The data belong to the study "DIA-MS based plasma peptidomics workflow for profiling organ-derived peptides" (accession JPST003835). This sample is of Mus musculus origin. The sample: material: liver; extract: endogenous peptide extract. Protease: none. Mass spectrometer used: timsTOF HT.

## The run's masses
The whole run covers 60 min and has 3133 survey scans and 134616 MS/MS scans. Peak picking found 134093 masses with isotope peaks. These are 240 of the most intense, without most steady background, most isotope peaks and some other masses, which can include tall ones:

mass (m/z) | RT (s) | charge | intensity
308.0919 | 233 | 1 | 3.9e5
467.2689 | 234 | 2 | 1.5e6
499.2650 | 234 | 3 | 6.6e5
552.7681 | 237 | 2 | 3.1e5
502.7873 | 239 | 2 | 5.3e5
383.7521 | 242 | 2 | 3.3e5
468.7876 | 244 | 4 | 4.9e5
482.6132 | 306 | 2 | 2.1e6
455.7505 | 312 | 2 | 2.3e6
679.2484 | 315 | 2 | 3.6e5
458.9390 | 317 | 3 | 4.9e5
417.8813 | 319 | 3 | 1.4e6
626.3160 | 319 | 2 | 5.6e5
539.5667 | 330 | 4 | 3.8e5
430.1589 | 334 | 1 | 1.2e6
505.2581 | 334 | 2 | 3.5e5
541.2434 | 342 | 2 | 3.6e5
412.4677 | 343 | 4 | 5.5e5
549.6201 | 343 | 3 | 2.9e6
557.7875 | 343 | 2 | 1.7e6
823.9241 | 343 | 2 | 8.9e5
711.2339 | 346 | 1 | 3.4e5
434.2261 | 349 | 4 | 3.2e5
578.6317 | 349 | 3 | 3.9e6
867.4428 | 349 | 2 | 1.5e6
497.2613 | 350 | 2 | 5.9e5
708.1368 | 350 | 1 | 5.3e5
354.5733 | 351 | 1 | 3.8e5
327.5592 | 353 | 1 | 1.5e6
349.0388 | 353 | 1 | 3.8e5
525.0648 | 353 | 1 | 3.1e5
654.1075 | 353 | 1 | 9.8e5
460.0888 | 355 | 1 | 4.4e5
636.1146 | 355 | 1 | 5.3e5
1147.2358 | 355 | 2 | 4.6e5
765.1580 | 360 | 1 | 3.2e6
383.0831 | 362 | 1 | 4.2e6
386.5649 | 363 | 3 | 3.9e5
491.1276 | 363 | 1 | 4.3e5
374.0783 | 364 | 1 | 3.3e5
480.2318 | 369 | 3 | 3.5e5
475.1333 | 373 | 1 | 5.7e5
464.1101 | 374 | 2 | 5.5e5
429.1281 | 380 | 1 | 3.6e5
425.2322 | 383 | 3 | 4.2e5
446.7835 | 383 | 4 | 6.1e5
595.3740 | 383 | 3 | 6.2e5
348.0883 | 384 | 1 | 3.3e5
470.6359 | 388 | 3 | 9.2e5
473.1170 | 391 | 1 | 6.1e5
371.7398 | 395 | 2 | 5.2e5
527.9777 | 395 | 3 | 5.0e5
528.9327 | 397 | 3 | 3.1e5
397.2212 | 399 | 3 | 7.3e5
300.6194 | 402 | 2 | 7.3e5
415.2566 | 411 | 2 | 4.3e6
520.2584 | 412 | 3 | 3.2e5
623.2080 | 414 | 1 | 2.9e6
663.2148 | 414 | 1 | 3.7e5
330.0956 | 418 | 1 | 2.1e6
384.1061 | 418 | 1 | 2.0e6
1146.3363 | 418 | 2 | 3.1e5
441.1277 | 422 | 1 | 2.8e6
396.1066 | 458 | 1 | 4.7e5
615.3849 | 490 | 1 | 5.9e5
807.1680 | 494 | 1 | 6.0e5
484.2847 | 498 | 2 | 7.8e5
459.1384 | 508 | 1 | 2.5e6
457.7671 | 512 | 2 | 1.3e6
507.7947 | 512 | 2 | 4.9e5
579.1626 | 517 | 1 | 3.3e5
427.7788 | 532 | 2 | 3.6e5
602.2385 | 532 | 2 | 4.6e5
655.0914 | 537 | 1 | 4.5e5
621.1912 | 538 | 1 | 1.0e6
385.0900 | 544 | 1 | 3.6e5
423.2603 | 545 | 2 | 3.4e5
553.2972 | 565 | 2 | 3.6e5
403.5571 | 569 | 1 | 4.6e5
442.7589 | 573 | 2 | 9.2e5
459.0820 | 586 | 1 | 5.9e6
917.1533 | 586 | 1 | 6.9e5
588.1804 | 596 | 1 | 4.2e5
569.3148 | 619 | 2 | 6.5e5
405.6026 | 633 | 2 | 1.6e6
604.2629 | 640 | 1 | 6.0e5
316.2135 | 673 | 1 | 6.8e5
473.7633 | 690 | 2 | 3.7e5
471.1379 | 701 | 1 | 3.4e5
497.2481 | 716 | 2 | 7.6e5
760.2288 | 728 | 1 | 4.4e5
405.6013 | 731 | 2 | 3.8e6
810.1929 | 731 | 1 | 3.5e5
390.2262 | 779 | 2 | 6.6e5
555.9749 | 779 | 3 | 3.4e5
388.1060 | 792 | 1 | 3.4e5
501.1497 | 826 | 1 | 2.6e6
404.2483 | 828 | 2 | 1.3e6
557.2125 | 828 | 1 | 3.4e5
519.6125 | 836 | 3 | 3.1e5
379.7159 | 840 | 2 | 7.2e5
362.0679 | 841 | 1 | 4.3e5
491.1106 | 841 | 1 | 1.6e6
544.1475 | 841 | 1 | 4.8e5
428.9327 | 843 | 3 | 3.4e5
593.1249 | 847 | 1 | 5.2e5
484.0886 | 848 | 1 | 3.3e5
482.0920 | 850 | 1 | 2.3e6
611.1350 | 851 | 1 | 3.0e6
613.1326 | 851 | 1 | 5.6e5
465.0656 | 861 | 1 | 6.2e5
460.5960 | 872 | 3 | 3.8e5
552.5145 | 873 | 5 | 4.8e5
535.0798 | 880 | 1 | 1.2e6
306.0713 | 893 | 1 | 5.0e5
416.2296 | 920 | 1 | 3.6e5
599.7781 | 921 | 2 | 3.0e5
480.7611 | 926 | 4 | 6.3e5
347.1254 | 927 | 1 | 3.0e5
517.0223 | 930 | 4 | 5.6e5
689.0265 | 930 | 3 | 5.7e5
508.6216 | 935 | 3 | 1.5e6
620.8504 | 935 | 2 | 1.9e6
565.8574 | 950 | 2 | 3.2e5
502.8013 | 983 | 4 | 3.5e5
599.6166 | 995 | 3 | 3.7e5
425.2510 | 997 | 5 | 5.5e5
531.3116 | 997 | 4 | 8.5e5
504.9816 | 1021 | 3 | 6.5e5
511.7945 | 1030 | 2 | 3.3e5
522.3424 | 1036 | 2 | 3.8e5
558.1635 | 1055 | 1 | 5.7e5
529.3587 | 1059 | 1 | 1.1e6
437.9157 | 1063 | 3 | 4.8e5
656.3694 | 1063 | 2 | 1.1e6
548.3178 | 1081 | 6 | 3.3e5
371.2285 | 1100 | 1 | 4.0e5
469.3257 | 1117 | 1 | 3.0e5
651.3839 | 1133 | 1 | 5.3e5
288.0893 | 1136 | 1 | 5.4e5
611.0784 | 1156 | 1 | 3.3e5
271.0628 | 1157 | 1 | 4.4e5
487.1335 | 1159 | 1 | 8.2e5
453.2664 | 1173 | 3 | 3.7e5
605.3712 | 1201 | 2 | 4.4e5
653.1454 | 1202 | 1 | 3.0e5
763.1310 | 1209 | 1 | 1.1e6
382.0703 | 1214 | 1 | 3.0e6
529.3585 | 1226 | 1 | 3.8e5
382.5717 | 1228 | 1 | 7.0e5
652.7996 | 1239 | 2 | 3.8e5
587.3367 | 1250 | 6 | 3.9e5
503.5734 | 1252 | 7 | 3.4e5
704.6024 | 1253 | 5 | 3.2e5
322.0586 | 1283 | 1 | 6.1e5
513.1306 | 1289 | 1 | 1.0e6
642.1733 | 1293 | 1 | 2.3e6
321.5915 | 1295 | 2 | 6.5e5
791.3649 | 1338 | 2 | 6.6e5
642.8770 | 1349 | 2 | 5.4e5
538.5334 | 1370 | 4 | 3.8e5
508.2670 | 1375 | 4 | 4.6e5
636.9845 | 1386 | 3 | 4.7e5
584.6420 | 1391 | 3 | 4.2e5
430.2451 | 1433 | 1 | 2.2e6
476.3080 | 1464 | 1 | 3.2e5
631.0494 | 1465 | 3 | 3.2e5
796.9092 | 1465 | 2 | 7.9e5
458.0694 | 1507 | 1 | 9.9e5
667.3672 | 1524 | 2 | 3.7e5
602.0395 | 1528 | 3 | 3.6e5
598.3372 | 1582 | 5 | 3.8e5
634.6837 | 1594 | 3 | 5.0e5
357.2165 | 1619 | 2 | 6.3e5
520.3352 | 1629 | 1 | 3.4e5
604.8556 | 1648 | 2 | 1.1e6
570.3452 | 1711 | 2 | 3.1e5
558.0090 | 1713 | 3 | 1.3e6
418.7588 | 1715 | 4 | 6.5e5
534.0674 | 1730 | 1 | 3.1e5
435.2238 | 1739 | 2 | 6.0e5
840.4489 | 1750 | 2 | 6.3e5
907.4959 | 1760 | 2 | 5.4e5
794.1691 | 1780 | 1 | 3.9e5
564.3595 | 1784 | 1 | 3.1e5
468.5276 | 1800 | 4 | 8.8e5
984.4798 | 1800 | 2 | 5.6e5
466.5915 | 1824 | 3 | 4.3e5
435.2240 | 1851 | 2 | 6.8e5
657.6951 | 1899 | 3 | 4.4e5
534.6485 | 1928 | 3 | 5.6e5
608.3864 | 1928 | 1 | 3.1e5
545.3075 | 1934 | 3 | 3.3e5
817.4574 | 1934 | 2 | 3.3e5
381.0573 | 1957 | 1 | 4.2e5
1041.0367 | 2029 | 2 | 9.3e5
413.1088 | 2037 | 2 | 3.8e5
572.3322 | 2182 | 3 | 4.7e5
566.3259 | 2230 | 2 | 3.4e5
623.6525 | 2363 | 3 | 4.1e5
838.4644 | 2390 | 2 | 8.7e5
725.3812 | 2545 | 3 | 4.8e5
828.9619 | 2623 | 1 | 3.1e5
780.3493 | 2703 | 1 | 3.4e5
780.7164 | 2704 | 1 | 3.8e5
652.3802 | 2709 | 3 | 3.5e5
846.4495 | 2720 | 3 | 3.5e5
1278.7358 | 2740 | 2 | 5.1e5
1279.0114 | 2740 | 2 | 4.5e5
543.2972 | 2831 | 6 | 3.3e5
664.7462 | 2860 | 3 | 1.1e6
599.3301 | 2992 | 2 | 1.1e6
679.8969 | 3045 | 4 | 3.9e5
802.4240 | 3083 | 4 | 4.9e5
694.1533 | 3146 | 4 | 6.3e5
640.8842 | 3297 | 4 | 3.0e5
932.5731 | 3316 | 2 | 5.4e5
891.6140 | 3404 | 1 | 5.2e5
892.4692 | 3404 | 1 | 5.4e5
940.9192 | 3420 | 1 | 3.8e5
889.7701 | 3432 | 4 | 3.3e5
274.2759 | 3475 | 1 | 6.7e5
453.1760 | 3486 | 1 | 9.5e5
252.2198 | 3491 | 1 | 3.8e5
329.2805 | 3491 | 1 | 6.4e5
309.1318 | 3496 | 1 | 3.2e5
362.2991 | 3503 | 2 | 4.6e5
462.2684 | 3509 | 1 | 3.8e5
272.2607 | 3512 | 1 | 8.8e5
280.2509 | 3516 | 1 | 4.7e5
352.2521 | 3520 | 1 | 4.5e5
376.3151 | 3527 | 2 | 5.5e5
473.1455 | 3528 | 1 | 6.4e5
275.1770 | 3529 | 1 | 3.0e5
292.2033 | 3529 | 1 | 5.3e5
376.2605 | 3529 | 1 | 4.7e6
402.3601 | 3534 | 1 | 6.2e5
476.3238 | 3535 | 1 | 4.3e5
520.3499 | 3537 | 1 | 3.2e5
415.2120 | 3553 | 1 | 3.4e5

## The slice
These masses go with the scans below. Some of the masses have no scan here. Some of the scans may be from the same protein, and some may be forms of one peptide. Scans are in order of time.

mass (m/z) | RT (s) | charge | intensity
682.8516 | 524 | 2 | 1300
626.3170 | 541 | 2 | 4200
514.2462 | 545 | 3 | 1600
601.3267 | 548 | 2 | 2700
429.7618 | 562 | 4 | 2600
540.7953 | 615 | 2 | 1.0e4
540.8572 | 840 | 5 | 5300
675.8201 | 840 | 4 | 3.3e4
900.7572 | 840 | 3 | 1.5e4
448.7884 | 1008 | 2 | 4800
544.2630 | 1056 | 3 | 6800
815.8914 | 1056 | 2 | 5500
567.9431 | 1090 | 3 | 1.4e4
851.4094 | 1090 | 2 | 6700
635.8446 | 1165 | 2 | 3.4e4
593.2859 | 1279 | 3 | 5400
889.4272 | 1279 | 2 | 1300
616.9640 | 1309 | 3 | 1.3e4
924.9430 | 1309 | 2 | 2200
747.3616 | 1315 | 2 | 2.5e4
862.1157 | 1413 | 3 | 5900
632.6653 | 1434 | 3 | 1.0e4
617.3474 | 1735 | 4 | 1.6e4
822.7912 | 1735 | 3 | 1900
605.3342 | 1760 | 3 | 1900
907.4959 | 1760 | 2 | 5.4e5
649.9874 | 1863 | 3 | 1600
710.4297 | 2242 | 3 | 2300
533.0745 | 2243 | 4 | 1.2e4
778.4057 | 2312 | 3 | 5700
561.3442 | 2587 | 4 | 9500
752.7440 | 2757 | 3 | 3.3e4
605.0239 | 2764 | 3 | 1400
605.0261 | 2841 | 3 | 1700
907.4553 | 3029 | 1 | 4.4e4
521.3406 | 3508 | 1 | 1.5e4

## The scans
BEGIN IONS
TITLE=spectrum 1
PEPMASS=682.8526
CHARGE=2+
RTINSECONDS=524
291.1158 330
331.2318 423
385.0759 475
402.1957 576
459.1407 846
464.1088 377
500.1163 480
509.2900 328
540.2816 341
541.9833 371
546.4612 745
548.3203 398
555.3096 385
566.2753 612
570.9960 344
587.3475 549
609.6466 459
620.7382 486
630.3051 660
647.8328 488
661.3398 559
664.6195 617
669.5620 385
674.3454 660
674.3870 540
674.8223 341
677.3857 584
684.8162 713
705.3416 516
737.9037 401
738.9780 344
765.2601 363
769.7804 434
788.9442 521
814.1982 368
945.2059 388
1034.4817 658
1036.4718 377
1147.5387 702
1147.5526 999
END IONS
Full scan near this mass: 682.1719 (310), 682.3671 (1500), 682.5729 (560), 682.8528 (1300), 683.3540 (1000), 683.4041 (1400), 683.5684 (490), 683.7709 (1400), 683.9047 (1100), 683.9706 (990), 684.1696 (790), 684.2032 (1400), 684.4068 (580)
Peak identities:
y3 +IKA	331.2318
b4	402.1957
b7 +TTT	705.3416
b10 +AEE	1034.4817
b11 +I	1147.5526
y11-H2O²⁺	566.2753
precursor-NH3²⁺	674.3454
Candidate: KSGETTTAEEIKA (0.90)
Source protein: Medium-chain acyl-CoA ligase ACSF2, mitochondrial (Acsf2, Q8VCW8)

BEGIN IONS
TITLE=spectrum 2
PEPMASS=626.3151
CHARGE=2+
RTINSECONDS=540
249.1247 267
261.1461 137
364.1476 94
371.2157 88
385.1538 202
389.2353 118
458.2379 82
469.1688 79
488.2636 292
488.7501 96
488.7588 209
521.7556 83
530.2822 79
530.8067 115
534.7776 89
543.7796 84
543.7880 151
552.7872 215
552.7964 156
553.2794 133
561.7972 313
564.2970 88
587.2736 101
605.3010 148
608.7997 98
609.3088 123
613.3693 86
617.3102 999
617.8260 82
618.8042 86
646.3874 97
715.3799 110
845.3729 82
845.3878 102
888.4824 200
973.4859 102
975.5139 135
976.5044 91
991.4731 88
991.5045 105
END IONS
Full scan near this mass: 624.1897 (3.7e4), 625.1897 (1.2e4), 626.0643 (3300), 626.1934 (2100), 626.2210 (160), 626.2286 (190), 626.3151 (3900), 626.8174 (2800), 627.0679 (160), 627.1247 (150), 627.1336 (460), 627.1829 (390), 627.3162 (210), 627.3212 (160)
Peak identities:
y2 +LE	261.1461
y3 +K	389.2353
y5 +KE	646.3874
y8 +GAN	888.4824
y9 +S	975.5139
y9²⁺	488.2636
y10²⁺ +F	561.7972
b3 +EFS	364.1476
b9	991.4731
b10²⁺ +L	552.7872
y10-NH3²⁺	553.2794
b8-H2O	845.3729
b9-H2O	973.4859
b10-H2O²⁺	543.7796
a2	249.1247
precursor-H2O²⁺	617.3102
Candidate: EFSGANKEKLE (0.99)
Source protein: Thioredoxin (Txn, P10639)

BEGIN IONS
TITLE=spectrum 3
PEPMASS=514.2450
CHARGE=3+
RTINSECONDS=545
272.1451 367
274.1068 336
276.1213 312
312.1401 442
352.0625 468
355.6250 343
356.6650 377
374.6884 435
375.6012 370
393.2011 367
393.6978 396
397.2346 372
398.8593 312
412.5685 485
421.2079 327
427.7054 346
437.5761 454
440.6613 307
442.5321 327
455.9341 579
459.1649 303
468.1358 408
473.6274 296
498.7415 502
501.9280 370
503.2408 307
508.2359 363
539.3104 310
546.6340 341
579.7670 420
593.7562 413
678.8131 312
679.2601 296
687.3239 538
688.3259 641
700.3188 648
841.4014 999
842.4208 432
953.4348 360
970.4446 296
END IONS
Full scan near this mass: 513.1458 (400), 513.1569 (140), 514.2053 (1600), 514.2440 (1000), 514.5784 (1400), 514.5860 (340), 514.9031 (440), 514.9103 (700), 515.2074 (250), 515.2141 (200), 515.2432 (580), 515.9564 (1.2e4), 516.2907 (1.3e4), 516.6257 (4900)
Peak identities:
y6	687.3239
y8 +GP	841.4014
y8²⁺	421.2079
y9 +E	970.4446
b5	700.3188
b7²⁺ +GP	427.7054
precursor-H2O³⁺	508.2359
Candidate: RHNYEGPETHTSL (0.90)
Source protein: H-2 class II histocompatibility antigen, A beta chain (H2-Ab1, P14483)

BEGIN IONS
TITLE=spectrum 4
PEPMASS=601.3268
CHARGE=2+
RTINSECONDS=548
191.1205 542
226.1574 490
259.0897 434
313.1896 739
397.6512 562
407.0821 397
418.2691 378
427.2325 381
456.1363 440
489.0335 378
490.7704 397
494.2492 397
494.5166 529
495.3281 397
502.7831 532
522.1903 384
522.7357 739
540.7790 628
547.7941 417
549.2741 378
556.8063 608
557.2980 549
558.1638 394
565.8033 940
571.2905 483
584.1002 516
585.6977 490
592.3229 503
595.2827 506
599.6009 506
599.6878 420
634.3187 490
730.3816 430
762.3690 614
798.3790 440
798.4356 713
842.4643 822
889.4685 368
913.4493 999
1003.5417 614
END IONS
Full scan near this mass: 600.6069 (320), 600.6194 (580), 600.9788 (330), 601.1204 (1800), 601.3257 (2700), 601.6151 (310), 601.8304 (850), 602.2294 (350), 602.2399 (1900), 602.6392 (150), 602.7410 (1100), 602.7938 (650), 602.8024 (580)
Peak identities:
y8	889.4685
y10²⁺ +QL	565.8033
b3 +AQL	313.1896
b7	798.4356
b8 +D	913.4493
b10²⁺ +KA	556.8063
y10-NH3²⁺	557.2980
b10-H2O²⁺	547.7941
precursor-H2O²⁺	592.3229
Candidate: AQLKEEVDKAA (0.95)
Source protein: Medium-chain acyl-CoA ligase ACSF2, mitochondrial (Acsf2, Q8VCW8)

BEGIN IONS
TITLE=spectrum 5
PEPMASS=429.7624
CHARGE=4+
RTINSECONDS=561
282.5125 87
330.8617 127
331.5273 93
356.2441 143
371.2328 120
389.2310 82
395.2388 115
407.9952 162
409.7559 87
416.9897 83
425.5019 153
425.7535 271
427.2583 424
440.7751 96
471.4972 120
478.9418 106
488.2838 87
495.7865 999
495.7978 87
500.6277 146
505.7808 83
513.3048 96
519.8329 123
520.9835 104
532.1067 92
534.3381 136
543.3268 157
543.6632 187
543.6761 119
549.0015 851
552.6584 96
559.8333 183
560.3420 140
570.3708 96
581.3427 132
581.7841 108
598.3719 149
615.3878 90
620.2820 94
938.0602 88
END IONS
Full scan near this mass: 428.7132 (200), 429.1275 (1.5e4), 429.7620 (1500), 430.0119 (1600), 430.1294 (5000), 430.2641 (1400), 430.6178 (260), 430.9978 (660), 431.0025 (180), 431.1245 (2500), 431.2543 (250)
Peak identities:
y4	534.3381
y6²⁺ +YR	427.2583
y7²⁺ +H	495.7865
y7³⁺	330.8617
y8²⁺ +K	559.8333
y12³⁺	549.0015
b3 +AKR	356.2441
b5 +LE	598.3719
b5-NH3	581.3427
precursor-NH3⁴⁺	425.5019
LEK internal	371.2328
precursor-NH3⁴⁺ iso1	425.7535
Candidate: AKRLEKHYRVLFR (0.99)
Source protein: Glycine dehydrogenase (decarboxylating), mitochondrial (Gldc, Q91W43)

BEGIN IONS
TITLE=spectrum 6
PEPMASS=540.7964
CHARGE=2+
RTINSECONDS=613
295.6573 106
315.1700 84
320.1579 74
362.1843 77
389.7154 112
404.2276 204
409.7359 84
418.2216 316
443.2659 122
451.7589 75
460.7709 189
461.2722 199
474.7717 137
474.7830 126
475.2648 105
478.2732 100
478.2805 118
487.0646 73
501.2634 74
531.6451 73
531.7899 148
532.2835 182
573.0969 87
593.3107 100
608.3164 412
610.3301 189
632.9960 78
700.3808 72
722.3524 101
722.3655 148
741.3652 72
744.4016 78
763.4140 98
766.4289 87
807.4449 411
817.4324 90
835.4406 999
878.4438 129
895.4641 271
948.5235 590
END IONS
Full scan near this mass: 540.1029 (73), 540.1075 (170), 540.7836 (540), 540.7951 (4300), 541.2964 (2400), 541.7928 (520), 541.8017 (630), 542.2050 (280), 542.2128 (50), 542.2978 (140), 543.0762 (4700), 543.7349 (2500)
Peak identities:
y6	610.3301
y8 +GV	766.4289
y9 +E	895.4641
b3 +GKE	315.1700
b6 +GVH	608.3164
b8 +GG	722.3524
b9 +L	835.4406
b9²⁺	418.2216
b10 +I	948.5235
b10²⁺	474.7717
y6-NH3	593.3107
y9-NH3	878.4438
b6-H2O²⁺	295.6573
b9-H2O	817.4324
a9	807.4449
precursor-H2O²⁺	531.7899
precursor-NH3²⁺	532.2835
Candidate: GKEGVHGGLIN (0.99)
Source protein: Profilin-1 (Pfn1, P62962)

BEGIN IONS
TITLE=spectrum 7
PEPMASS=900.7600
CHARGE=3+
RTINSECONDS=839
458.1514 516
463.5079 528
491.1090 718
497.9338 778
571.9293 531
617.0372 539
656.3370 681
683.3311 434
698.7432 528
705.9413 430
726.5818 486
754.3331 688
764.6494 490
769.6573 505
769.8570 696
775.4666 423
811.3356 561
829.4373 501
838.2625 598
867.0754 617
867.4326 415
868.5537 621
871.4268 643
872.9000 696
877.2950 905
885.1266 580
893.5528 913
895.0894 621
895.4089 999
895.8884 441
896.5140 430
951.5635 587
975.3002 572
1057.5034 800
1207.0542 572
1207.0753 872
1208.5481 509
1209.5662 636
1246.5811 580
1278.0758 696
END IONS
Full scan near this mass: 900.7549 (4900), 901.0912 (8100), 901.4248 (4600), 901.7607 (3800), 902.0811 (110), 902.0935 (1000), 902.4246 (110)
Peak identities:
y10	1209.5662
y11²⁺ +R	683.3311
y17²⁺	1057.5034
y20²⁺ +GNQ	1207.0542
y21³⁺ +W	867.0754
b14²⁺	867.4326
precursor-NH3³⁺	895.0894
Candidate: TWGNQEFEQSKRKNPAMYENDK (0.60); else none of these (0.40)
Source protein: Cytochrome b-c1 complex subunit 8 (Uqcrq, Q9CQ69), if the peptide is right

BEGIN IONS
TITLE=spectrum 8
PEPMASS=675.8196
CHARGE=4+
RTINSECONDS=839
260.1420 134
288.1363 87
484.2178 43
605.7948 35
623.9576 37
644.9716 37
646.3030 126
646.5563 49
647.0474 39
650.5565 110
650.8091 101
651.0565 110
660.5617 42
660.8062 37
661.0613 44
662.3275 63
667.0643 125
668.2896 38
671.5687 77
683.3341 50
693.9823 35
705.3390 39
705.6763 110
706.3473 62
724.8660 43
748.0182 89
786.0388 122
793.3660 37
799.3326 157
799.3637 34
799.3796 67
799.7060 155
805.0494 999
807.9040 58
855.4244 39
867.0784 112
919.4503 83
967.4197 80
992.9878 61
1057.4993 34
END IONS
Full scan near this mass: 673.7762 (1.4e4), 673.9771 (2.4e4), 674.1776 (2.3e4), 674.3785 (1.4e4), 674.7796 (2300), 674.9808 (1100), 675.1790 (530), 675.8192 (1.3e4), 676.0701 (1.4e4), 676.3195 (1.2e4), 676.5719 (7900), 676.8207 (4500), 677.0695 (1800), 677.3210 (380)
Peak identities:
y5	668.2896
y6 +M	799.3326
y8 +PA	967.4197
y8²⁺	484.2178
y11²⁺ +RKN	683.3341
y15²⁺	919.4503
y16²⁺ +F	992.9878
y16³⁺	662.3275
y17²⁺ +E	1057.4993
y17³⁺	705.3390
y18³⁺ +Q	748.0182
y19³⁺ +N	786.0388
y20³⁺ +G	805.0494
y21³⁺ +W	867.0784
y21⁴⁺	650.5565
b2 +TW	288.1363
a2	260.1420
precursor-NH3⁴⁺	671.5687
y21⁴⁺ iso1	650.8091
y21⁴⁺ iso2	651.0565
Candidate: TWGNQEFEQSKRKNPAMYENDK (0.99)
Source protein: Cytochrome b-c1 complex subunit 8 (Uqcrq, Q9CQ69)

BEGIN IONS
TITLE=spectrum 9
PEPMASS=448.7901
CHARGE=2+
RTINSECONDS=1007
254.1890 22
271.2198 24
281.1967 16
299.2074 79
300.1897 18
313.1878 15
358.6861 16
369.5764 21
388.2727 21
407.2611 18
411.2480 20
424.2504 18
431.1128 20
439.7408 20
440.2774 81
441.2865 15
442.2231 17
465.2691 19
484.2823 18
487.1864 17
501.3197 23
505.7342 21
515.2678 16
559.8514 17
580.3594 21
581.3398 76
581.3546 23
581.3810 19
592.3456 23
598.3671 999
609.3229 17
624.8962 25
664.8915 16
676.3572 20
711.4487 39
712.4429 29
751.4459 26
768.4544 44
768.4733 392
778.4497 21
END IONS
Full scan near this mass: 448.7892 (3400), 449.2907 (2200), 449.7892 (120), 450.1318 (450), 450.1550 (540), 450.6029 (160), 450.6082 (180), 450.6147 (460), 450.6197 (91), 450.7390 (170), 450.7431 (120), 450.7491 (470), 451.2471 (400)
Peak identities:
y4	501.3197
y5 +P	598.3671
y6 +I	711.4487
y7 +G	768.4733
b3 +KGI	299.2074
y5-NH3	581.3398
y7-NH3	751.4459
b3-H2O	281.1967
b6-NH3	592.3456
precursor-NH3²⁺	440.2774
Candidate: KGIPNVLR (0.99)
Source protein: Cytochrome b-c1 complex subunit 8 (Uqcrq, Q9CQ69)

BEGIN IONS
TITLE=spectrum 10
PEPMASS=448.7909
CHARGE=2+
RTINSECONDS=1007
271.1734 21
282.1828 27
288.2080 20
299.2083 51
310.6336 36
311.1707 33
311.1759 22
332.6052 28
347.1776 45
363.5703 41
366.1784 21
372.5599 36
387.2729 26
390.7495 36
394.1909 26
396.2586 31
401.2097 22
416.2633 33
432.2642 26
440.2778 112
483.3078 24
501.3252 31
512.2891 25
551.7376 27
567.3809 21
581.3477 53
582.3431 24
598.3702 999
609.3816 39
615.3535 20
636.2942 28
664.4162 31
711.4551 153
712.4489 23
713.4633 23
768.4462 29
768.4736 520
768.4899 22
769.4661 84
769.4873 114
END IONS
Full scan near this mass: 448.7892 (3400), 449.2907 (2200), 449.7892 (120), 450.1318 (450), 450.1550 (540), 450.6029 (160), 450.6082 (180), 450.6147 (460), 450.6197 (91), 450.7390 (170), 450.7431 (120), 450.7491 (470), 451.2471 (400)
Same precursor as scan 9 and at about the same time. The peaks in common include scan 9's b3, y5, y6 and y7.
Peak identities:
y2 +LR	288.2080
y3 +V	387.2729
y5 +PN	598.3702
y6 +I	711.4551
y7 +G	768.4736
b3 +KGI	299.2083
b4 +P	396.2586
b6 +NV	609.3816
y2-NH3	271.1734
y4-H2O	483.3078
y5-NH3	581.3477
b3-NH3	282.1828
precursor-NH3²⁺	440.2778
PNV internal	311.1707
Candidate: KGIPNVLR (0.99)
Source protein: Cytochrome b-c1 complex subunit 8 (Uqcrq, Q9CQ69)

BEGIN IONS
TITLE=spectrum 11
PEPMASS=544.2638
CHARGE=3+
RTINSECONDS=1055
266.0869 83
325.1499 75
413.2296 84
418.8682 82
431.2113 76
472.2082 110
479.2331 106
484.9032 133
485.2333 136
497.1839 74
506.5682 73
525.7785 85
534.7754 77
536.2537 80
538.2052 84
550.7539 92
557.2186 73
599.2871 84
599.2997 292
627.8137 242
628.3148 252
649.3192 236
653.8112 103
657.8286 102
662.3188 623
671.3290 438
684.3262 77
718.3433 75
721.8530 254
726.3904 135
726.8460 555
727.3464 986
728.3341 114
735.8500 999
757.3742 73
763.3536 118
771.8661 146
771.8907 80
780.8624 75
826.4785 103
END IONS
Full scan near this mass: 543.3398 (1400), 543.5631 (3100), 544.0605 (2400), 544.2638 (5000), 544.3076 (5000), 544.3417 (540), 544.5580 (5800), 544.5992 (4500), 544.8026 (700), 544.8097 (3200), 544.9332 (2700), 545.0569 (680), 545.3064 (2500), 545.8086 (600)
Peak identities:
b6	726.3904
b7²⁺ +V	413.2296
b9²⁺ +NE	534.7754
b10²⁺ +E	599.2997
b11²⁺ +G	627.8137
b12²⁺ +S	671.3290
b13²⁺ +E	735.8500
b9-H2O²⁺	525.7785
b12-H2O²⁺	662.3188
b13-H2O²⁺	726.8460
b13-NH3²⁺	727.3464
EVNE internal	472.2082
b11²⁺ iso1	628.3148
Candidate: HKAFLEVNEEGSEAA (0.99)
Source protein: Antithrombin-III (Serpinc1, P32261)

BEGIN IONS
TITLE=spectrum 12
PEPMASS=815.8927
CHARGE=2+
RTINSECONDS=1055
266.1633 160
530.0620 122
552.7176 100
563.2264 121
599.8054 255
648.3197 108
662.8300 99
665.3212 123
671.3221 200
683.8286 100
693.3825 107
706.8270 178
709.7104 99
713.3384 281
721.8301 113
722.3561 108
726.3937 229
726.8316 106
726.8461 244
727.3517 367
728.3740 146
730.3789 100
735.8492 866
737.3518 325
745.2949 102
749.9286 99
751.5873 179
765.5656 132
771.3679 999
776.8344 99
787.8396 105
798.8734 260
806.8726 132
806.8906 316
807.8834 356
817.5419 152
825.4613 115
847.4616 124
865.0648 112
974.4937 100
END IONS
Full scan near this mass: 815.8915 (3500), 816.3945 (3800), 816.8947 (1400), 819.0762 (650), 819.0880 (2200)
The same neutral mass as scan 11, in a different charge state and at about the same time. The peaks in common include scan 11's b6, b12²⁺ and b13²⁺.
Peak identities:
y6	563.2264
b2 +HK	266.1633
b6	726.3937
b7 +V	825.4613
b12²⁺	671.3221
b13²⁺ +E	735.8492
b14²⁺ +A	771.3679
b13-H2O²⁺	726.8461
precursor-H2O²⁺	806.8906
b13-H2O²⁺ iso1	727.3517
Candidate: HKAFLEVNEEGSEAA (0.99)
Source protein: Antithrombin-III (Serpinc1, P32261)

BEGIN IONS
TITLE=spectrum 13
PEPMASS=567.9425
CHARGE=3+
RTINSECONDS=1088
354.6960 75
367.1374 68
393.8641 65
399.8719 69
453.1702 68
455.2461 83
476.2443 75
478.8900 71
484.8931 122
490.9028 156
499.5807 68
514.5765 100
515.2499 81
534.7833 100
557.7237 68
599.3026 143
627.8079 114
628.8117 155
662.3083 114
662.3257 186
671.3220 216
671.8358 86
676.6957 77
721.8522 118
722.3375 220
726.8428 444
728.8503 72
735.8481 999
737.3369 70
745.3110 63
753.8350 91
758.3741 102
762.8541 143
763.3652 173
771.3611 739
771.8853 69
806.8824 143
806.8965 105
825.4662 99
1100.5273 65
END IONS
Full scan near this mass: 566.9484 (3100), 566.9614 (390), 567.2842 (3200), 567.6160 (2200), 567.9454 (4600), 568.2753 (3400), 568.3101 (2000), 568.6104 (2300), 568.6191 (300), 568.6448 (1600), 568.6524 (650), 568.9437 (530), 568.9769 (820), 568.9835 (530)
Compared with scan 12, the neutral mass is about 71.03 Da heavier. The peaks in common include scan 12's b7, b12²⁺, b13²⁺ and b14²⁺.
Peak identities:
b7	825.4662
b9²⁺ +NE	534.7833
b10²⁺ +E	599.3026
b11²⁺ +G	627.8079
b12²⁺ +S	671.3220
b13²⁺ +E	735.8481
b14²⁺ +A	771.3611
b15²⁺ +A	806.8824
y8-H2O	745.3110
b6-H2O²⁺	354.6960
b12-H2O²⁺	662.3257
b13-H2O²⁺	726.8428
b14-NH3²⁺	762.8541
Candidate: HKAFLEVNEEGSEAAA (0.99)
Source protein: Antithrombin-III (Serpinc1, P32261)

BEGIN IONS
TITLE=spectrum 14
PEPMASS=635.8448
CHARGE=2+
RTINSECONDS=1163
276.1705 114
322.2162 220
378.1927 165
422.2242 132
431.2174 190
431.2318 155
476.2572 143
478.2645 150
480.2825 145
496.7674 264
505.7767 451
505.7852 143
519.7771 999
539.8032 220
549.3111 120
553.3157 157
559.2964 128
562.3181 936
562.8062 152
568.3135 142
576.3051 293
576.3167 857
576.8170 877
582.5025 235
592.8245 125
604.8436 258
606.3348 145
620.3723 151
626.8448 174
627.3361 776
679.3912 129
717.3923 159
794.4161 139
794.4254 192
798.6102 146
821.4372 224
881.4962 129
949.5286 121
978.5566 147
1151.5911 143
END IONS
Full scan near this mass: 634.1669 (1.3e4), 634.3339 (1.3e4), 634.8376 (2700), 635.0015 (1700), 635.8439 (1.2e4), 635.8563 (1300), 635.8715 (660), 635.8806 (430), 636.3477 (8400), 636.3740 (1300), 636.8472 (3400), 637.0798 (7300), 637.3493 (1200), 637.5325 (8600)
Peak identities:
y7	821.4372
y8 +K	949.5286
b5	606.3348
b7 +TS	794.4161
b9²⁺ +PF	519.7771
b10²⁺ +L	576.3167
y9-H2O²⁺	539.8032
precursor-H2O²⁺	626.8448
precursor-NH3²⁺	627.3361
b10²⁺ iso1	576.8170
Candidate: SSFKRTSPFLT (0.99)
Source protein: Glycine dehydrogenase (decarboxylating), mitochondrial (Gldc, Q91W43)

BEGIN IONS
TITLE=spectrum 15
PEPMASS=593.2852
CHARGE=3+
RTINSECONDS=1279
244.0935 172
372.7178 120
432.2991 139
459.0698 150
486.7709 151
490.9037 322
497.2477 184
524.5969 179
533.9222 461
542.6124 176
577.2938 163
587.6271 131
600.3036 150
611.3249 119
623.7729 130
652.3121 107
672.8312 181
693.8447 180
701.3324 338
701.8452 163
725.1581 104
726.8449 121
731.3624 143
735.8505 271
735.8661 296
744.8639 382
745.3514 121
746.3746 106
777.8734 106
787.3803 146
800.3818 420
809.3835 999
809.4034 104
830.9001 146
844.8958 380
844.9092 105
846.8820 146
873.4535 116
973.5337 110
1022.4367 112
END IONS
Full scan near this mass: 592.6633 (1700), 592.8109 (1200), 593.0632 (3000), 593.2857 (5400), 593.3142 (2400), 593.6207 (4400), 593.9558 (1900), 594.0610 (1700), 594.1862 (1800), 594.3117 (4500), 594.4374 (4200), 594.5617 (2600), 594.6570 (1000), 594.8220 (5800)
Against scan 12, this peptide measures about 147.06 Da heavier. Moved by the same mass, divided by the ion's charge: that scan's b6 to 873.4535 (b7 here), b12²⁺ to 744.8639 (b13²⁺ here), b13²⁺ to 809.3835 (b14²⁺ here), b14²⁺ to 844.8958 (b15²⁺ here).
Peak identities:
b6²⁺	372.7178
b7 +E	873.4535
b8²⁺ +V	486.7709
b11²⁺ +NEE	672.8312
b12²⁺ +G	701.3324
b13²⁺ +S	744.8639
b14²⁺ +E	809.3835
b15²⁺ +A	844.8958
b13-H2O²⁺	735.8505
b14-H2O²⁺	800.3818
NE internal	244.0935
Candidate: FHKAFLEVNEEGSEAA (0.99)
Source protein: Antithrombin-III (Serpinc1, P32261)

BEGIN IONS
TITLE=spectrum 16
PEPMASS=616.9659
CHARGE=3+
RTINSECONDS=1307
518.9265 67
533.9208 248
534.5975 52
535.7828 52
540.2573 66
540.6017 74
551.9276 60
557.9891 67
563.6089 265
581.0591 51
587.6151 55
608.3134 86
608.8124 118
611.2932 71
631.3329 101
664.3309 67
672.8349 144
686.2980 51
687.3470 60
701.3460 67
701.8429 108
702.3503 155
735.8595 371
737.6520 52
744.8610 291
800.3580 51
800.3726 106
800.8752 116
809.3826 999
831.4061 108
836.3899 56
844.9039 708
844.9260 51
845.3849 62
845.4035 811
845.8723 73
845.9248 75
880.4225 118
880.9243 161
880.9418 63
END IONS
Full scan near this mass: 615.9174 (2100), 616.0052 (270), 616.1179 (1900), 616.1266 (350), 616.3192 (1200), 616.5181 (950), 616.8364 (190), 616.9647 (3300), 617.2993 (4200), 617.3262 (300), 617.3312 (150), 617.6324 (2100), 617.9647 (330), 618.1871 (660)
Compared with scan 15, the neutral mass is about 71.04 Da heavier. Shared peaks include that scan's b11²⁺, b12²⁺, b13²⁺, b14²⁺ and b15²⁺.
Peak identities:
b5	631.3329
b10²⁺	608.3134
b11²⁺ +E	672.8349
b12²⁺ +G	701.3460
b13²⁺ +S	744.8610
b14²⁺ +E	809.3826
b15²⁺ +A	844.9039
b16²⁺ +A	880.4225
b13-H2O²⁺	735.8595
b14-H2O²⁺	800.3726
b14-NH3²⁺	800.8752
b15-NH3²⁺	836.3899
precursor-NH3³⁺	611.2932
b10²⁺ iso1	608.8124
b12²⁺ iso1	701.8429
b12²⁺ iso2	702.3503
b15²⁺ iso1	845.4035
b16²⁺ iso1	880.9243
Candidate: FHKAFLEVNEEGSEAAA (0.99)
Source protein: Antithrombin-III (Serpinc1, P32261)

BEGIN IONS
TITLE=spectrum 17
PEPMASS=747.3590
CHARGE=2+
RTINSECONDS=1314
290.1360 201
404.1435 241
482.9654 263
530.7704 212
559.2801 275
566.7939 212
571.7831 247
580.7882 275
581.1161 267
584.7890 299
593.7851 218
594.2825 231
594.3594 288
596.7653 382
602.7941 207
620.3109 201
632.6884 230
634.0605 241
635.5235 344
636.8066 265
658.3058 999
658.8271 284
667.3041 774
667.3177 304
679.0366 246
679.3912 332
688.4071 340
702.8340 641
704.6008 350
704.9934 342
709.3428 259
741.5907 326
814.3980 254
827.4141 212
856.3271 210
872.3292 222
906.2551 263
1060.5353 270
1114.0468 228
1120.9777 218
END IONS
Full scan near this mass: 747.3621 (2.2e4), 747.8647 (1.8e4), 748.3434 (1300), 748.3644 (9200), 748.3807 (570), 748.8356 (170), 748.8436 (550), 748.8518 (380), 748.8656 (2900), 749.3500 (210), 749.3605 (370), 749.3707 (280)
Compared with scan 11, this peptide measures about 137.07 Da lighter. Moved by the same mass, divided by the ion's charge: that scan's b10²⁺ to 530.7704 (b9²⁺ here), b11²⁺ to 559.2801 (b10²⁺ here), b12²⁺ to 602.7941 (b11²⁺ here), b13²⁺ to 667.3177 (b12²⁺ here).
Peak identities:
y3 +EAA	290.1360
b6	688.4071
b9 +NEE	1060.5353
b9²⁺	530.7704
b10²⁺ +G	559.2801
b11²⁺ +S	602.7941
b12²⁺ +E	667.3177
b13²⁺ +A	702.8340
b11-H2O²⁺	593.7851
b11-NH3²⁺	594.2825
b12-H2O²⁺	658.3058
Candidate: KAFLEVNEEGSEAA (0.90)
Source protein: Antithrombin-III (Serpinc1, P32261)

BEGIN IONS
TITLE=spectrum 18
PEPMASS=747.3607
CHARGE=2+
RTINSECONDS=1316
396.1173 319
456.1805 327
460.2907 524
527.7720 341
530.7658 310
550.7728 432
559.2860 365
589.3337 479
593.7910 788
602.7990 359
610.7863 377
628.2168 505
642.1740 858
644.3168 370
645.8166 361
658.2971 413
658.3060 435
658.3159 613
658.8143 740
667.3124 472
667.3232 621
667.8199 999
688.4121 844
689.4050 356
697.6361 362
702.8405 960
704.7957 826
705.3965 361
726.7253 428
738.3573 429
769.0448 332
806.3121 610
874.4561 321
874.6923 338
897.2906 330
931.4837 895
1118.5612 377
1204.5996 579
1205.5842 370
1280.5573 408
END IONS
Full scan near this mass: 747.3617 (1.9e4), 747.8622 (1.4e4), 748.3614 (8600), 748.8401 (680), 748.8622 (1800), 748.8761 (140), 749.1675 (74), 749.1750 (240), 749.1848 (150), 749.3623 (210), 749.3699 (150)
The same precursor as scan 17 and at about the same time. Recurring here: that scan's b6, b9²⁺, b10²⁺, b11²⁺, b12²⁺ and b13²⁺.
Peak identities:
y8	806.3121
b4	460.2907
b5 +E	589.3337
b6 +V	688.4121
b8 +NE	931.4837
b9²⁺ +E	530.7658
b10²⁺ +G	559.2860
b11 +S	1204.5996
b11²⁺	602.7990
b12²⁺ +E	667.3124
b13²⁺ +A	702.8405
b10-NH3²⁺	550.7728
b11-H2O²⁺	593.7910
b12-H2O²⁺	658.3159
b12-NH3²⁺	658.8143
precursor-H2O²⁺	738.3573
Candidate: KAFLEVNEEGSEAA (0.99)
Source protein: Antithrombin-III (Serpinc1, P32261)

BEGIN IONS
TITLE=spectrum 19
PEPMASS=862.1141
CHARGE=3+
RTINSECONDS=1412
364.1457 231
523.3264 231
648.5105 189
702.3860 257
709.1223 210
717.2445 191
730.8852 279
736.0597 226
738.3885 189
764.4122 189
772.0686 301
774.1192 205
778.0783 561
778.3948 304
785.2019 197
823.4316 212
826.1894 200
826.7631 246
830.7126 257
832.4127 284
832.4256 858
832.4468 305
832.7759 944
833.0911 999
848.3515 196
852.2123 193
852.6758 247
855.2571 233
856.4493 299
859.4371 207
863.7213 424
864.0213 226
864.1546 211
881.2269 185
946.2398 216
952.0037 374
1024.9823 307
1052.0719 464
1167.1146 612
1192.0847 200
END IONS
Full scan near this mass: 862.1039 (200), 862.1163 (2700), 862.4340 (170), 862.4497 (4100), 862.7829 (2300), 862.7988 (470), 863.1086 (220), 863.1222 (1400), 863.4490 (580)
Peak identities:
b14²⁺	730.8852
y3-H2O	364.1457
b5-H2O	523.3264
precursor-NH3³⁺	856.4493
Candidate: KGQKVGEFSGANKEKLEASITEYA (0.60); else none of these (0.40)
Source protein: Thioredoxin (Txn, P10639), if the peptide is right

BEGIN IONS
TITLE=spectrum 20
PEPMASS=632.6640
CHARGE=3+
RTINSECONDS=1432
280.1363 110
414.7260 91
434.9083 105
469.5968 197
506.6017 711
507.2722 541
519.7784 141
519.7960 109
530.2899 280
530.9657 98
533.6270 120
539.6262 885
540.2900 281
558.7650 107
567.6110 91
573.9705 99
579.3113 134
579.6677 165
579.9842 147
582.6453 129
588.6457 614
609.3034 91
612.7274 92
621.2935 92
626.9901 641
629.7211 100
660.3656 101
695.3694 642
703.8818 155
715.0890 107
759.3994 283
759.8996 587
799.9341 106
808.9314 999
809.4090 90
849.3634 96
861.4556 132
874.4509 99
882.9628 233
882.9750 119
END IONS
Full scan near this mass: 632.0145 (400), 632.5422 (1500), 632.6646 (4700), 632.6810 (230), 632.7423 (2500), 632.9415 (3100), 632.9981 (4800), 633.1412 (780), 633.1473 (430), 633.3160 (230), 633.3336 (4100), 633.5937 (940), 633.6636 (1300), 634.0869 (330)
Peak identities:
y14²⁺	861.4556
b9²⁺	519.7784
b12²⁺ +LTH	695.3694
b13²⁺ +Q	759.3994
b14²⁺ +V	808.9314
b8-NH3	874.4509
b14-H2O²⁺	799.9341
precursor-NH3³⁺	626.9901
Candidate: SSFKRTSPFLTHQVFN (0.90)
Source protein: Glycine dehydrogenase (decarboxylating), mitochondrial (Gldc, Q91W43)

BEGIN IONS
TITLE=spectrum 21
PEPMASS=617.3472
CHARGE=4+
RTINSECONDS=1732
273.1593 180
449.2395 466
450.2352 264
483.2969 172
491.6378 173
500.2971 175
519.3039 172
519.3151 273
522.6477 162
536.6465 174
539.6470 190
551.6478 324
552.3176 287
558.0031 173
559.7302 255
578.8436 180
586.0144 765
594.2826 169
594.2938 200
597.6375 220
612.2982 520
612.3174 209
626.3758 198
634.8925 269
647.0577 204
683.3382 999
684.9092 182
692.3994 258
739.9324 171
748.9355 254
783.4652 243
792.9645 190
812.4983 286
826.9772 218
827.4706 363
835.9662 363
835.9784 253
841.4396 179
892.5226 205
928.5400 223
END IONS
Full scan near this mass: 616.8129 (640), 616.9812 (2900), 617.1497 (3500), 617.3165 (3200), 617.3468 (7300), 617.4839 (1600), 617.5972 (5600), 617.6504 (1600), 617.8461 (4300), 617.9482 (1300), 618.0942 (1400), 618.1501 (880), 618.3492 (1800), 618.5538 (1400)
Peak identities:
y5	449.2395
y6 +Y	612.2982
y7 +A	683.3382
b7	812.4983
b11²⁺	634.8925
b12²⁺ +D	692.3994
b13²⁺ +L	748.9355
b15²⁺ +SS	835.9784
b16²⁺ +L	892.5226
y6-H2O	594.2938
b11-NH3²⁺	626.3758
b13-H2O²⁺	739.9324
b14-H2O²⁺	783.4652
b15-H2O²⁺	826.9772
b15-NH3²⁺	827.4706
SGK internal	273.1593
Candidate: RELTKALNTKLDLSSLAYSGKGT (0.90)
Source protein: Frataxin, mitochondrial (Fxn, O35943)

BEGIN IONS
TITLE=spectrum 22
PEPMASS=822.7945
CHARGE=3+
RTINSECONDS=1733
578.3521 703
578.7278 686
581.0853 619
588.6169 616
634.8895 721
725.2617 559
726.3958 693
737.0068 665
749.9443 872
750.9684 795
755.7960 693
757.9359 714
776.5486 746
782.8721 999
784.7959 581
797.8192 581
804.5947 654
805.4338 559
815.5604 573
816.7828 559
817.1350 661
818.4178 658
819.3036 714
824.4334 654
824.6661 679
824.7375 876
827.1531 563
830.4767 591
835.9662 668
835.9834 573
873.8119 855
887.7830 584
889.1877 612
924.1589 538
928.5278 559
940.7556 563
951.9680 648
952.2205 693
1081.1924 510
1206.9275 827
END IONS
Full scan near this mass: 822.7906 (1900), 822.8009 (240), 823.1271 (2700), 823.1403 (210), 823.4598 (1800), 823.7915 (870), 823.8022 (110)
Peak identities:
b10²⁺	578.3521
b11²⁺ +L	634.8895
b15²⁺	835.9834
precursor-H2O³⁺	816.7828
Candidate: RELTKALNTKLDLSSLAYSGKGT (0.45); else M(ox)KYLDRLSTSQLALERKLER (0.10); else none of these (0.45)
More than one sequence is compatible with the scan.
Source protein: Frataxin, mitochondrial (Fxn, O35943), if the peptide is right

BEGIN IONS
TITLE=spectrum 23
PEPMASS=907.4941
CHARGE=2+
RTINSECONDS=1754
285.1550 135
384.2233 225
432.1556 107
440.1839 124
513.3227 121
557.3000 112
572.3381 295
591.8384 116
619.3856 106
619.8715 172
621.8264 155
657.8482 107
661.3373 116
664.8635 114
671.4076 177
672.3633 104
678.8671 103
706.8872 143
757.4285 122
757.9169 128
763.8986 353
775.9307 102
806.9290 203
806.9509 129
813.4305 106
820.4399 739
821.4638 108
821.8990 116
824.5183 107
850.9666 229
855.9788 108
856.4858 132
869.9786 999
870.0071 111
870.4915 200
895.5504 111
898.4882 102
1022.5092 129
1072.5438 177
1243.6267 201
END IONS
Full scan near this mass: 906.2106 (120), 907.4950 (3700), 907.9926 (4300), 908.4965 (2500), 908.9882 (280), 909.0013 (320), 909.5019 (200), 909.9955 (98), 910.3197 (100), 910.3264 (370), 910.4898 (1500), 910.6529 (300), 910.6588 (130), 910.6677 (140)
Peak identities:
y7	572.3381
y8 +V	671.4076
y18²⁺	850.9666
b10	1072.5438
b12²⁺ +AV	621.8264
b14²⁺ +IG	706.8872
b16²⁺ +GG	763.8986
b17²⁺ +L	820.4399
b18²⁺ +V	869.9786
precursor-H2O²⁺	898.4882
IGGG internal	285.1550
Candidate: (ac)-ASSDTQGKRVAVIGGGLVG (0.90)
Source protein: Kynurenine 3-monooxygenase (Kmo, Q91WN4)

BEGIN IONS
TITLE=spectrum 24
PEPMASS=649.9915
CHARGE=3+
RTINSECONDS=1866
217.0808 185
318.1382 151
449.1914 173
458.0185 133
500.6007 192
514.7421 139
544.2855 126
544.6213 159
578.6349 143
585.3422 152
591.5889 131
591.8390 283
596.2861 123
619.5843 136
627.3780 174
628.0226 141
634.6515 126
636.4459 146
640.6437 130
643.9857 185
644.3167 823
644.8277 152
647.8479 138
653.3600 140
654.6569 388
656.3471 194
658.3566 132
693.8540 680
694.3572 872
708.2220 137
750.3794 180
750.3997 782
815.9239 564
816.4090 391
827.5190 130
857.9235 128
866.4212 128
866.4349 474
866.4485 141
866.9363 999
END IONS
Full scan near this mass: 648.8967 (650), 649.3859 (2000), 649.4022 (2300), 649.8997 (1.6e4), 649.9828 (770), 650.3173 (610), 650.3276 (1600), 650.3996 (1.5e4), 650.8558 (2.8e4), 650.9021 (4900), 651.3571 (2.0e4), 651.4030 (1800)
Peak identities:
y10²⁺	644.3167
y11²⁺ +V	693.8540
y12²⁺ +L	750.3997
y13²⁺ +M	815.9239
y14²⁺ +T	866.4349
b2 +SE	217.0808
b9²⁺	514.7421
y14-NH3²⁺	857.9235
precursor-H2O³⁺	643.9857
y11²⁺ iso1	694.3572
Candidate: SETMLVVHMPRFRTED (0.90)
Source protein: Antithrombin-III (Serpinc1, P32261)

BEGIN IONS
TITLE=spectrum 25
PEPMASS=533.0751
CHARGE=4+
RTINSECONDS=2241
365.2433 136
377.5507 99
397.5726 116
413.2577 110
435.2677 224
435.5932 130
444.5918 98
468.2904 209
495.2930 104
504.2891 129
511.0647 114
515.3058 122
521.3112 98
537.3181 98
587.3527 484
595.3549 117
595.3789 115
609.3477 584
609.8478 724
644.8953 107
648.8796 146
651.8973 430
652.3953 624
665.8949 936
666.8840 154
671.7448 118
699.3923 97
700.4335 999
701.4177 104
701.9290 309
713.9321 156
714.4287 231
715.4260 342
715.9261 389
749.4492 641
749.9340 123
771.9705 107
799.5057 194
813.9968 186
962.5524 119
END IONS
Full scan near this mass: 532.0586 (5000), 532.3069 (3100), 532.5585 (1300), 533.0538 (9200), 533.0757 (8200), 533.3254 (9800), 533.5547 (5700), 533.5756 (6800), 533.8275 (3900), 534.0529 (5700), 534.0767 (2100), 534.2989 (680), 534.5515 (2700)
Peak identities:
y5	587.3527
y6 +L	700.4335
y7 +V	799.5057
y12²⁺	713.9321
y13²⁺ +A	749.4492
b4	504.2891
b10²⁺	609.3477
b11²⁺ +L	665.8949
b12²⁺ +V	715.4260
b13²⁺ +L	771.9705
b10²⁺ iso1	609.8478
y12²⁺ iso1	714.4287
b12²⁺ iso1	715.9261
Candidate: RVTFKANRPFLVLIREVA (0.90)
Source protein: Antithrombin-III (Serpinc1, P32261)

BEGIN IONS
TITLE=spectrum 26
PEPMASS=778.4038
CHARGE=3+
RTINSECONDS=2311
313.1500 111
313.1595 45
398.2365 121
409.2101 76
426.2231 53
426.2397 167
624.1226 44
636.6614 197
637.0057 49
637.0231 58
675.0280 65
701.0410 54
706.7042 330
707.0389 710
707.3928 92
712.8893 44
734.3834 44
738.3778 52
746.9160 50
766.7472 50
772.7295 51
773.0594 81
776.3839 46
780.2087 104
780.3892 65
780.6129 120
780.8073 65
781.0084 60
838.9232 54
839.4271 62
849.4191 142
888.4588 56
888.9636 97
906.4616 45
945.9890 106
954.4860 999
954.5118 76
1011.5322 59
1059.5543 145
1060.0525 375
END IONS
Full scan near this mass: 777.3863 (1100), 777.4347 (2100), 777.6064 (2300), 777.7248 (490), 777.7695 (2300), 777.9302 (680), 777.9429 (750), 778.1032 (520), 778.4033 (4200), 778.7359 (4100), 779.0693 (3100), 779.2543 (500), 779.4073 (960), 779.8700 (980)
Peak identities:
y16²⁺	849.4191
y18²⁺ +PI	954.4860
y20²⁺ +PL	1059.5543
y20³⁺	706.7042
b3 +TNP	313.1500
b4 +L	426.2397
b4-NH3	409.2101
precursor-NH3³⁺	772.7295
y20³⁺ iso1	707.0389
precursor-NH3³⁺ iso1	773.0594
Candidate: TNPLPIGGLSYIQGHTDSHLVN (0.60); else none of these (0.40)
Source protein: Medium-chain acyl-CoA ligase ACSF2, mitochondrial (Acsf2, Q8VCW8), if the peptide is right

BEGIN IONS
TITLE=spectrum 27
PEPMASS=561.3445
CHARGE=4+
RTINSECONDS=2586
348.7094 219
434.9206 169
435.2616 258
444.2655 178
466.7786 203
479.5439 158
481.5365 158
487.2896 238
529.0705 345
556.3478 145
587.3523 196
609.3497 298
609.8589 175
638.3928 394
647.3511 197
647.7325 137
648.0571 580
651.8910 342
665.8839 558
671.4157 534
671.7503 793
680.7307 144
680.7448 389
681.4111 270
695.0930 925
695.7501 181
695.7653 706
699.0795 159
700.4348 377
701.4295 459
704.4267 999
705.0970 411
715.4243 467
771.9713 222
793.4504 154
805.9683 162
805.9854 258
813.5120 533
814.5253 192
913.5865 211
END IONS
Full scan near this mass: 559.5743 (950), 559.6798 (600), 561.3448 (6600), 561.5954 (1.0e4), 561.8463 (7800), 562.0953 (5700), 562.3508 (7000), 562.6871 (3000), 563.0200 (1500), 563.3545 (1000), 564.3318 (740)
Against scan 25, the neutral mass is about 113.08 Da heavier. Recurring here: that scan's b10²⁺, b11²⁺, b12²⁺ and b13²⁺. Moved by the same mass, divided by the ion's charge: scan 25's y5 to 700.4348 (y6 here), y6 to 813.5120 (y7 here), y13²⁺ to 805.9854 (y14²⁺ here).
Peak identities:
y5	587.3523
y6 +I	700.4348
y7 +L	813.5120
y14²⁺	805.9854
b8²⁺	487.2896
b10²⁺ +PF	609.3497
b11²⁺ +L	665.8839
b11³⁺	444.2655
b12²⁺ +V	715.4243
b13²⁺ +L	771.9713
b16³⁺ +IRE	647.7325
b17³⁺ +V	680.7448
b18³⁺ +A	704.4267
Candidate: RVTFKANRPFLVLIREVAL (0.99)
Source protein: Antithrombin-III (Serpinc1, P32261)

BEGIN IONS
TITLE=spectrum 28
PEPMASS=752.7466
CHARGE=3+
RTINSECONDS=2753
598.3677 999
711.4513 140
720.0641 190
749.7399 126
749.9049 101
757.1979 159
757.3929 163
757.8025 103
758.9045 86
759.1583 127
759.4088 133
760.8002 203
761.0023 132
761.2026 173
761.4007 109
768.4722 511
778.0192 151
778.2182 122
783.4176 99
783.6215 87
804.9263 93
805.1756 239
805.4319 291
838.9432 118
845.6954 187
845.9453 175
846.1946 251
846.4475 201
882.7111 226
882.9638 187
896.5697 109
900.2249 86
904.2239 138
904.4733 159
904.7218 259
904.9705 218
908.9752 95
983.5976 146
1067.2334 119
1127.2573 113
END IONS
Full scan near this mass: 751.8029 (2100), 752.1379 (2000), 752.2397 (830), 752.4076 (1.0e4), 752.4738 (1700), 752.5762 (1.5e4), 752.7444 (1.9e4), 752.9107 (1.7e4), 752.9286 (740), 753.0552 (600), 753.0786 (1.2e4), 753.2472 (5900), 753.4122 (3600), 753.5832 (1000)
Compared with scan 10, the neutral mass is about 1359.65 Da heavier. Shared peaks include that scan's y5, y6 and y7.
Peak identities:
y5	598.3677
y6 +I	711.4513
y7 +G	768.4722
y8 +K	896.5697
y9 +S	983.5976
Candidate: FEQRAFPSYFSKGIPNVLR (0.90)
Source protein: Cytochrome b-c1 complex subunit 8 (Uqcrq, Q9CQ69)

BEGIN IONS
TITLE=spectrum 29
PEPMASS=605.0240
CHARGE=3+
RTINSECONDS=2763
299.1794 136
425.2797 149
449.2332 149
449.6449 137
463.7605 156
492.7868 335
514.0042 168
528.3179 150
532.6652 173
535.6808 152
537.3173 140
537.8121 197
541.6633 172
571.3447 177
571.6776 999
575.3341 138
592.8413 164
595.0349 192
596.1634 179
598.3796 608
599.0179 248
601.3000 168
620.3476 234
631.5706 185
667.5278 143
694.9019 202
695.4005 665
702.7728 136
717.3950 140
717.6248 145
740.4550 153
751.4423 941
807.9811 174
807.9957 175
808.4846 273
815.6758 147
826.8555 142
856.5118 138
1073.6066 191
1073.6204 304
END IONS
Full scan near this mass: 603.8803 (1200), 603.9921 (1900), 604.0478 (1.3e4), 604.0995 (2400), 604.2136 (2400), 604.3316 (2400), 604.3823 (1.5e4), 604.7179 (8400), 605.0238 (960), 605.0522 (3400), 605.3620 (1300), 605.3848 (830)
Peak identities:
y5	620.3476
y9	1073.6066
y9²⁺	537.3173
y12²⁺ +TTL	694.9019
y13²⁺ +L	751.4423
y14²⁺ +L	807.9811
y15²⁺ +P	856.5118
y15³⁺	571.3447
b4	425.2797
b7 +TTL	740.4550
precursor-H2O³⁺	599.0179
y14²⁺ iso1	808.4846
Candidate: TPLLTTLPEKVRNFLA (0.90)
Source protein: 3-hydroxyacyl-CoA dehydrogenase type-2 (Hsd17b10, O08756)

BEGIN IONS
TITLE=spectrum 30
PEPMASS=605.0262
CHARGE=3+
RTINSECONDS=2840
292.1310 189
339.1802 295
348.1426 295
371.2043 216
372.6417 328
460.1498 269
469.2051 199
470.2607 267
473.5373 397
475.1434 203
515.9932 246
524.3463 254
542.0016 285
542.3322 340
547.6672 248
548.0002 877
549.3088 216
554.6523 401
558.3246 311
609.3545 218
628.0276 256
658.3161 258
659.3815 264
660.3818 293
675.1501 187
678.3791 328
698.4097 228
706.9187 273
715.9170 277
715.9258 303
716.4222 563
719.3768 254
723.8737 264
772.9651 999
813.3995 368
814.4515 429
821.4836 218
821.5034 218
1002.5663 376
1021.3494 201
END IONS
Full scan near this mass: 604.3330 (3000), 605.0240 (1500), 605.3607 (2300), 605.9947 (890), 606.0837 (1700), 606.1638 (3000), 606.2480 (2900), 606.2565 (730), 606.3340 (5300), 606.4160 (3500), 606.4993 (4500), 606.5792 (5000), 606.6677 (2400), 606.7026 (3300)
Peak identities:
y4	549.3088
y8	1002.5663
y9²⁺ +L	558.3246
y11²⁺ +TT	659.3815
y12²⁺ +L	715.9258
b7	698.4097
y12-H2O²⁺	706.9187
Candidate: ATPLLTTLPEKVRNFL (0.90)
Source protein: 3-hydroxyacyl-CoA dehydrogenase type-2 (Hsd17b10, O08756)

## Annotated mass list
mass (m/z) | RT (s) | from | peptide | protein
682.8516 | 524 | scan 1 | KSGETTTAEEIKA | Acsf2
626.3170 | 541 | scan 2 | EFSGANKEKLE | Txn
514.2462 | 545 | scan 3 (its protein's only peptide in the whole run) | RHNYEGPETHTSL | H2-Ab1 (rests on one peptide)
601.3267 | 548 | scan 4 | AQLKEEVDKAA | Acsf2
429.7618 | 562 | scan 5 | AKRLEKHYRVLFR | Gldc
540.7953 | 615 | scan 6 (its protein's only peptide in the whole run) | GKEGVHGGLIN | Pfn1 (rests on one peptide)
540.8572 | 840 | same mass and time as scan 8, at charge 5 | TWGNQEFEQSKRKNPAMYENDK | Uqcrq
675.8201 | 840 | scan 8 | TWGNQEFEQSKRKNPAMYENDK | Uqcrq
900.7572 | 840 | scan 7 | TWGNQEFEQSKRKNPAMYENDK (uncertain) | Uqcrq, if the peptide is right
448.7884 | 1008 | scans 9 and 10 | KGIPNVLR | Uqcrq
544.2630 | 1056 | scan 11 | HKAFLEVNEEGSEAA | Serpinc1
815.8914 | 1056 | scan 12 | HKAFLEVNEEGSEAA | Serpinc1
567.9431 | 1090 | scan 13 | HKAFLEVNEEGSEAAA | Serpinc1
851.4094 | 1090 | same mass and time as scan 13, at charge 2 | HKAFLEVNEEGSEAAA | Serpinc1
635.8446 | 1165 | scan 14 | SSFKRTSPFLT | Gldc
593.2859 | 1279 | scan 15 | FHKAFLEVNEEGSEAA | Serpinc1
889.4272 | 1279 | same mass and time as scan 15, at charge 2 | FHKAFLEVNEEGSEAA | Serpinc1
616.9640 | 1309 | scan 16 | FHKAFLEVNEEGSEAAA | Serpinc1
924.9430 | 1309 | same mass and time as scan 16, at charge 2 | FHKAFLEVNEEGSEAAA | Serpinc1
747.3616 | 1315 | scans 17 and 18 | KAFLEVNEEGSEAA | Serpinc1
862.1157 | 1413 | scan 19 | KGQKVGEFSGANKEKLEASITEYA (uncertain) | Txn, if the peptide is right
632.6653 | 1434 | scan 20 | SSFKRTSPFLTHQVFN | Gldc
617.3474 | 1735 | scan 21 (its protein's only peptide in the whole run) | RELTKALNTKLDLSSLAYSGKGT | Fxn (rests on one peptide)
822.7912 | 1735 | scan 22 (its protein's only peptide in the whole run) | RELTKALNTKLDLSSLAYSGKGT (only a guess) | Fxn, if the peptide is right (rests on one peptide)
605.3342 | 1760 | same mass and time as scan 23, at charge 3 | (ac)-ASSDTQGKRVAVIGGGLVG | Kmo
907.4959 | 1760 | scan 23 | (ac)-ASSDTQGKRVAVIGGGLVG | Kmo
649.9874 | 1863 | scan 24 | SETMLVVHMPRFRTED | Serpinc1
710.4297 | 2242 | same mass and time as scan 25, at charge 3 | RVTFKANRPFLVLIREVA | Serpinc1
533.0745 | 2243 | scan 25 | RVTFKANRPFLVLIREVA | Serpinc1
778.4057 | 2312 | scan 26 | TNPLPIGGLSYIQGHTDSHLVN (uncertain) | Acsf2, if the peptide is right
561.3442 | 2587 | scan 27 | RVTFKANRPFLVLIREVAL | Serpinc1
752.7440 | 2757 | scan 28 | FEQRAFPSYFSKGIPNVLR | Uqcrq
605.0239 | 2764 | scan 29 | TPLLTTLPEKVRNFLA | Hsd17b10
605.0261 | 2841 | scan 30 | ATPLLTTLPEKVRNFL | Hsd17b10
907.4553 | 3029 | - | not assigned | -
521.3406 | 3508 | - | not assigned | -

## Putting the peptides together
- Scans 1 and 4: 2 peptides of Medium-chain acyl-CoA ligase ACSF2, mitochondrial (Acsf2, Q8VCW8). These scans cover residues 103-113 and 559-571 of its 615 residues. Scan 26 may belong here too.
- Scans 5, 14 and 20: 3 peptides of Glycine dehydrogenase (decarboxylating), mitochondrial (Gldc, Q91W43). These scans cover residues 516-531 and 846-858 of its 1025 residues.
- Scans 8, 9, 10 and 28: 3 peptides of Cytochrome b-c1 complex subunit 8 (Uqcrq, Q9CQ69). These scans cover residues 22-40 and 61-82 of its 82 residues. Scan 7 may belong here too.
- Scans 11, 12, 13, 15, 16, 17, 18, 24, 25 and 27: 8 peptides of Antithrombin-III (Serpinc1, P32261). These scans cover residues 345-360, 401-417 and 432-450 of its 465 residues.
- Scans 29 and 30: 2 peptides of 3-hydroxyacyl-CoA dehydrogenase type-2 (Hsd17b10, O08756). These scans cover residues 202-218 of its 261 residues.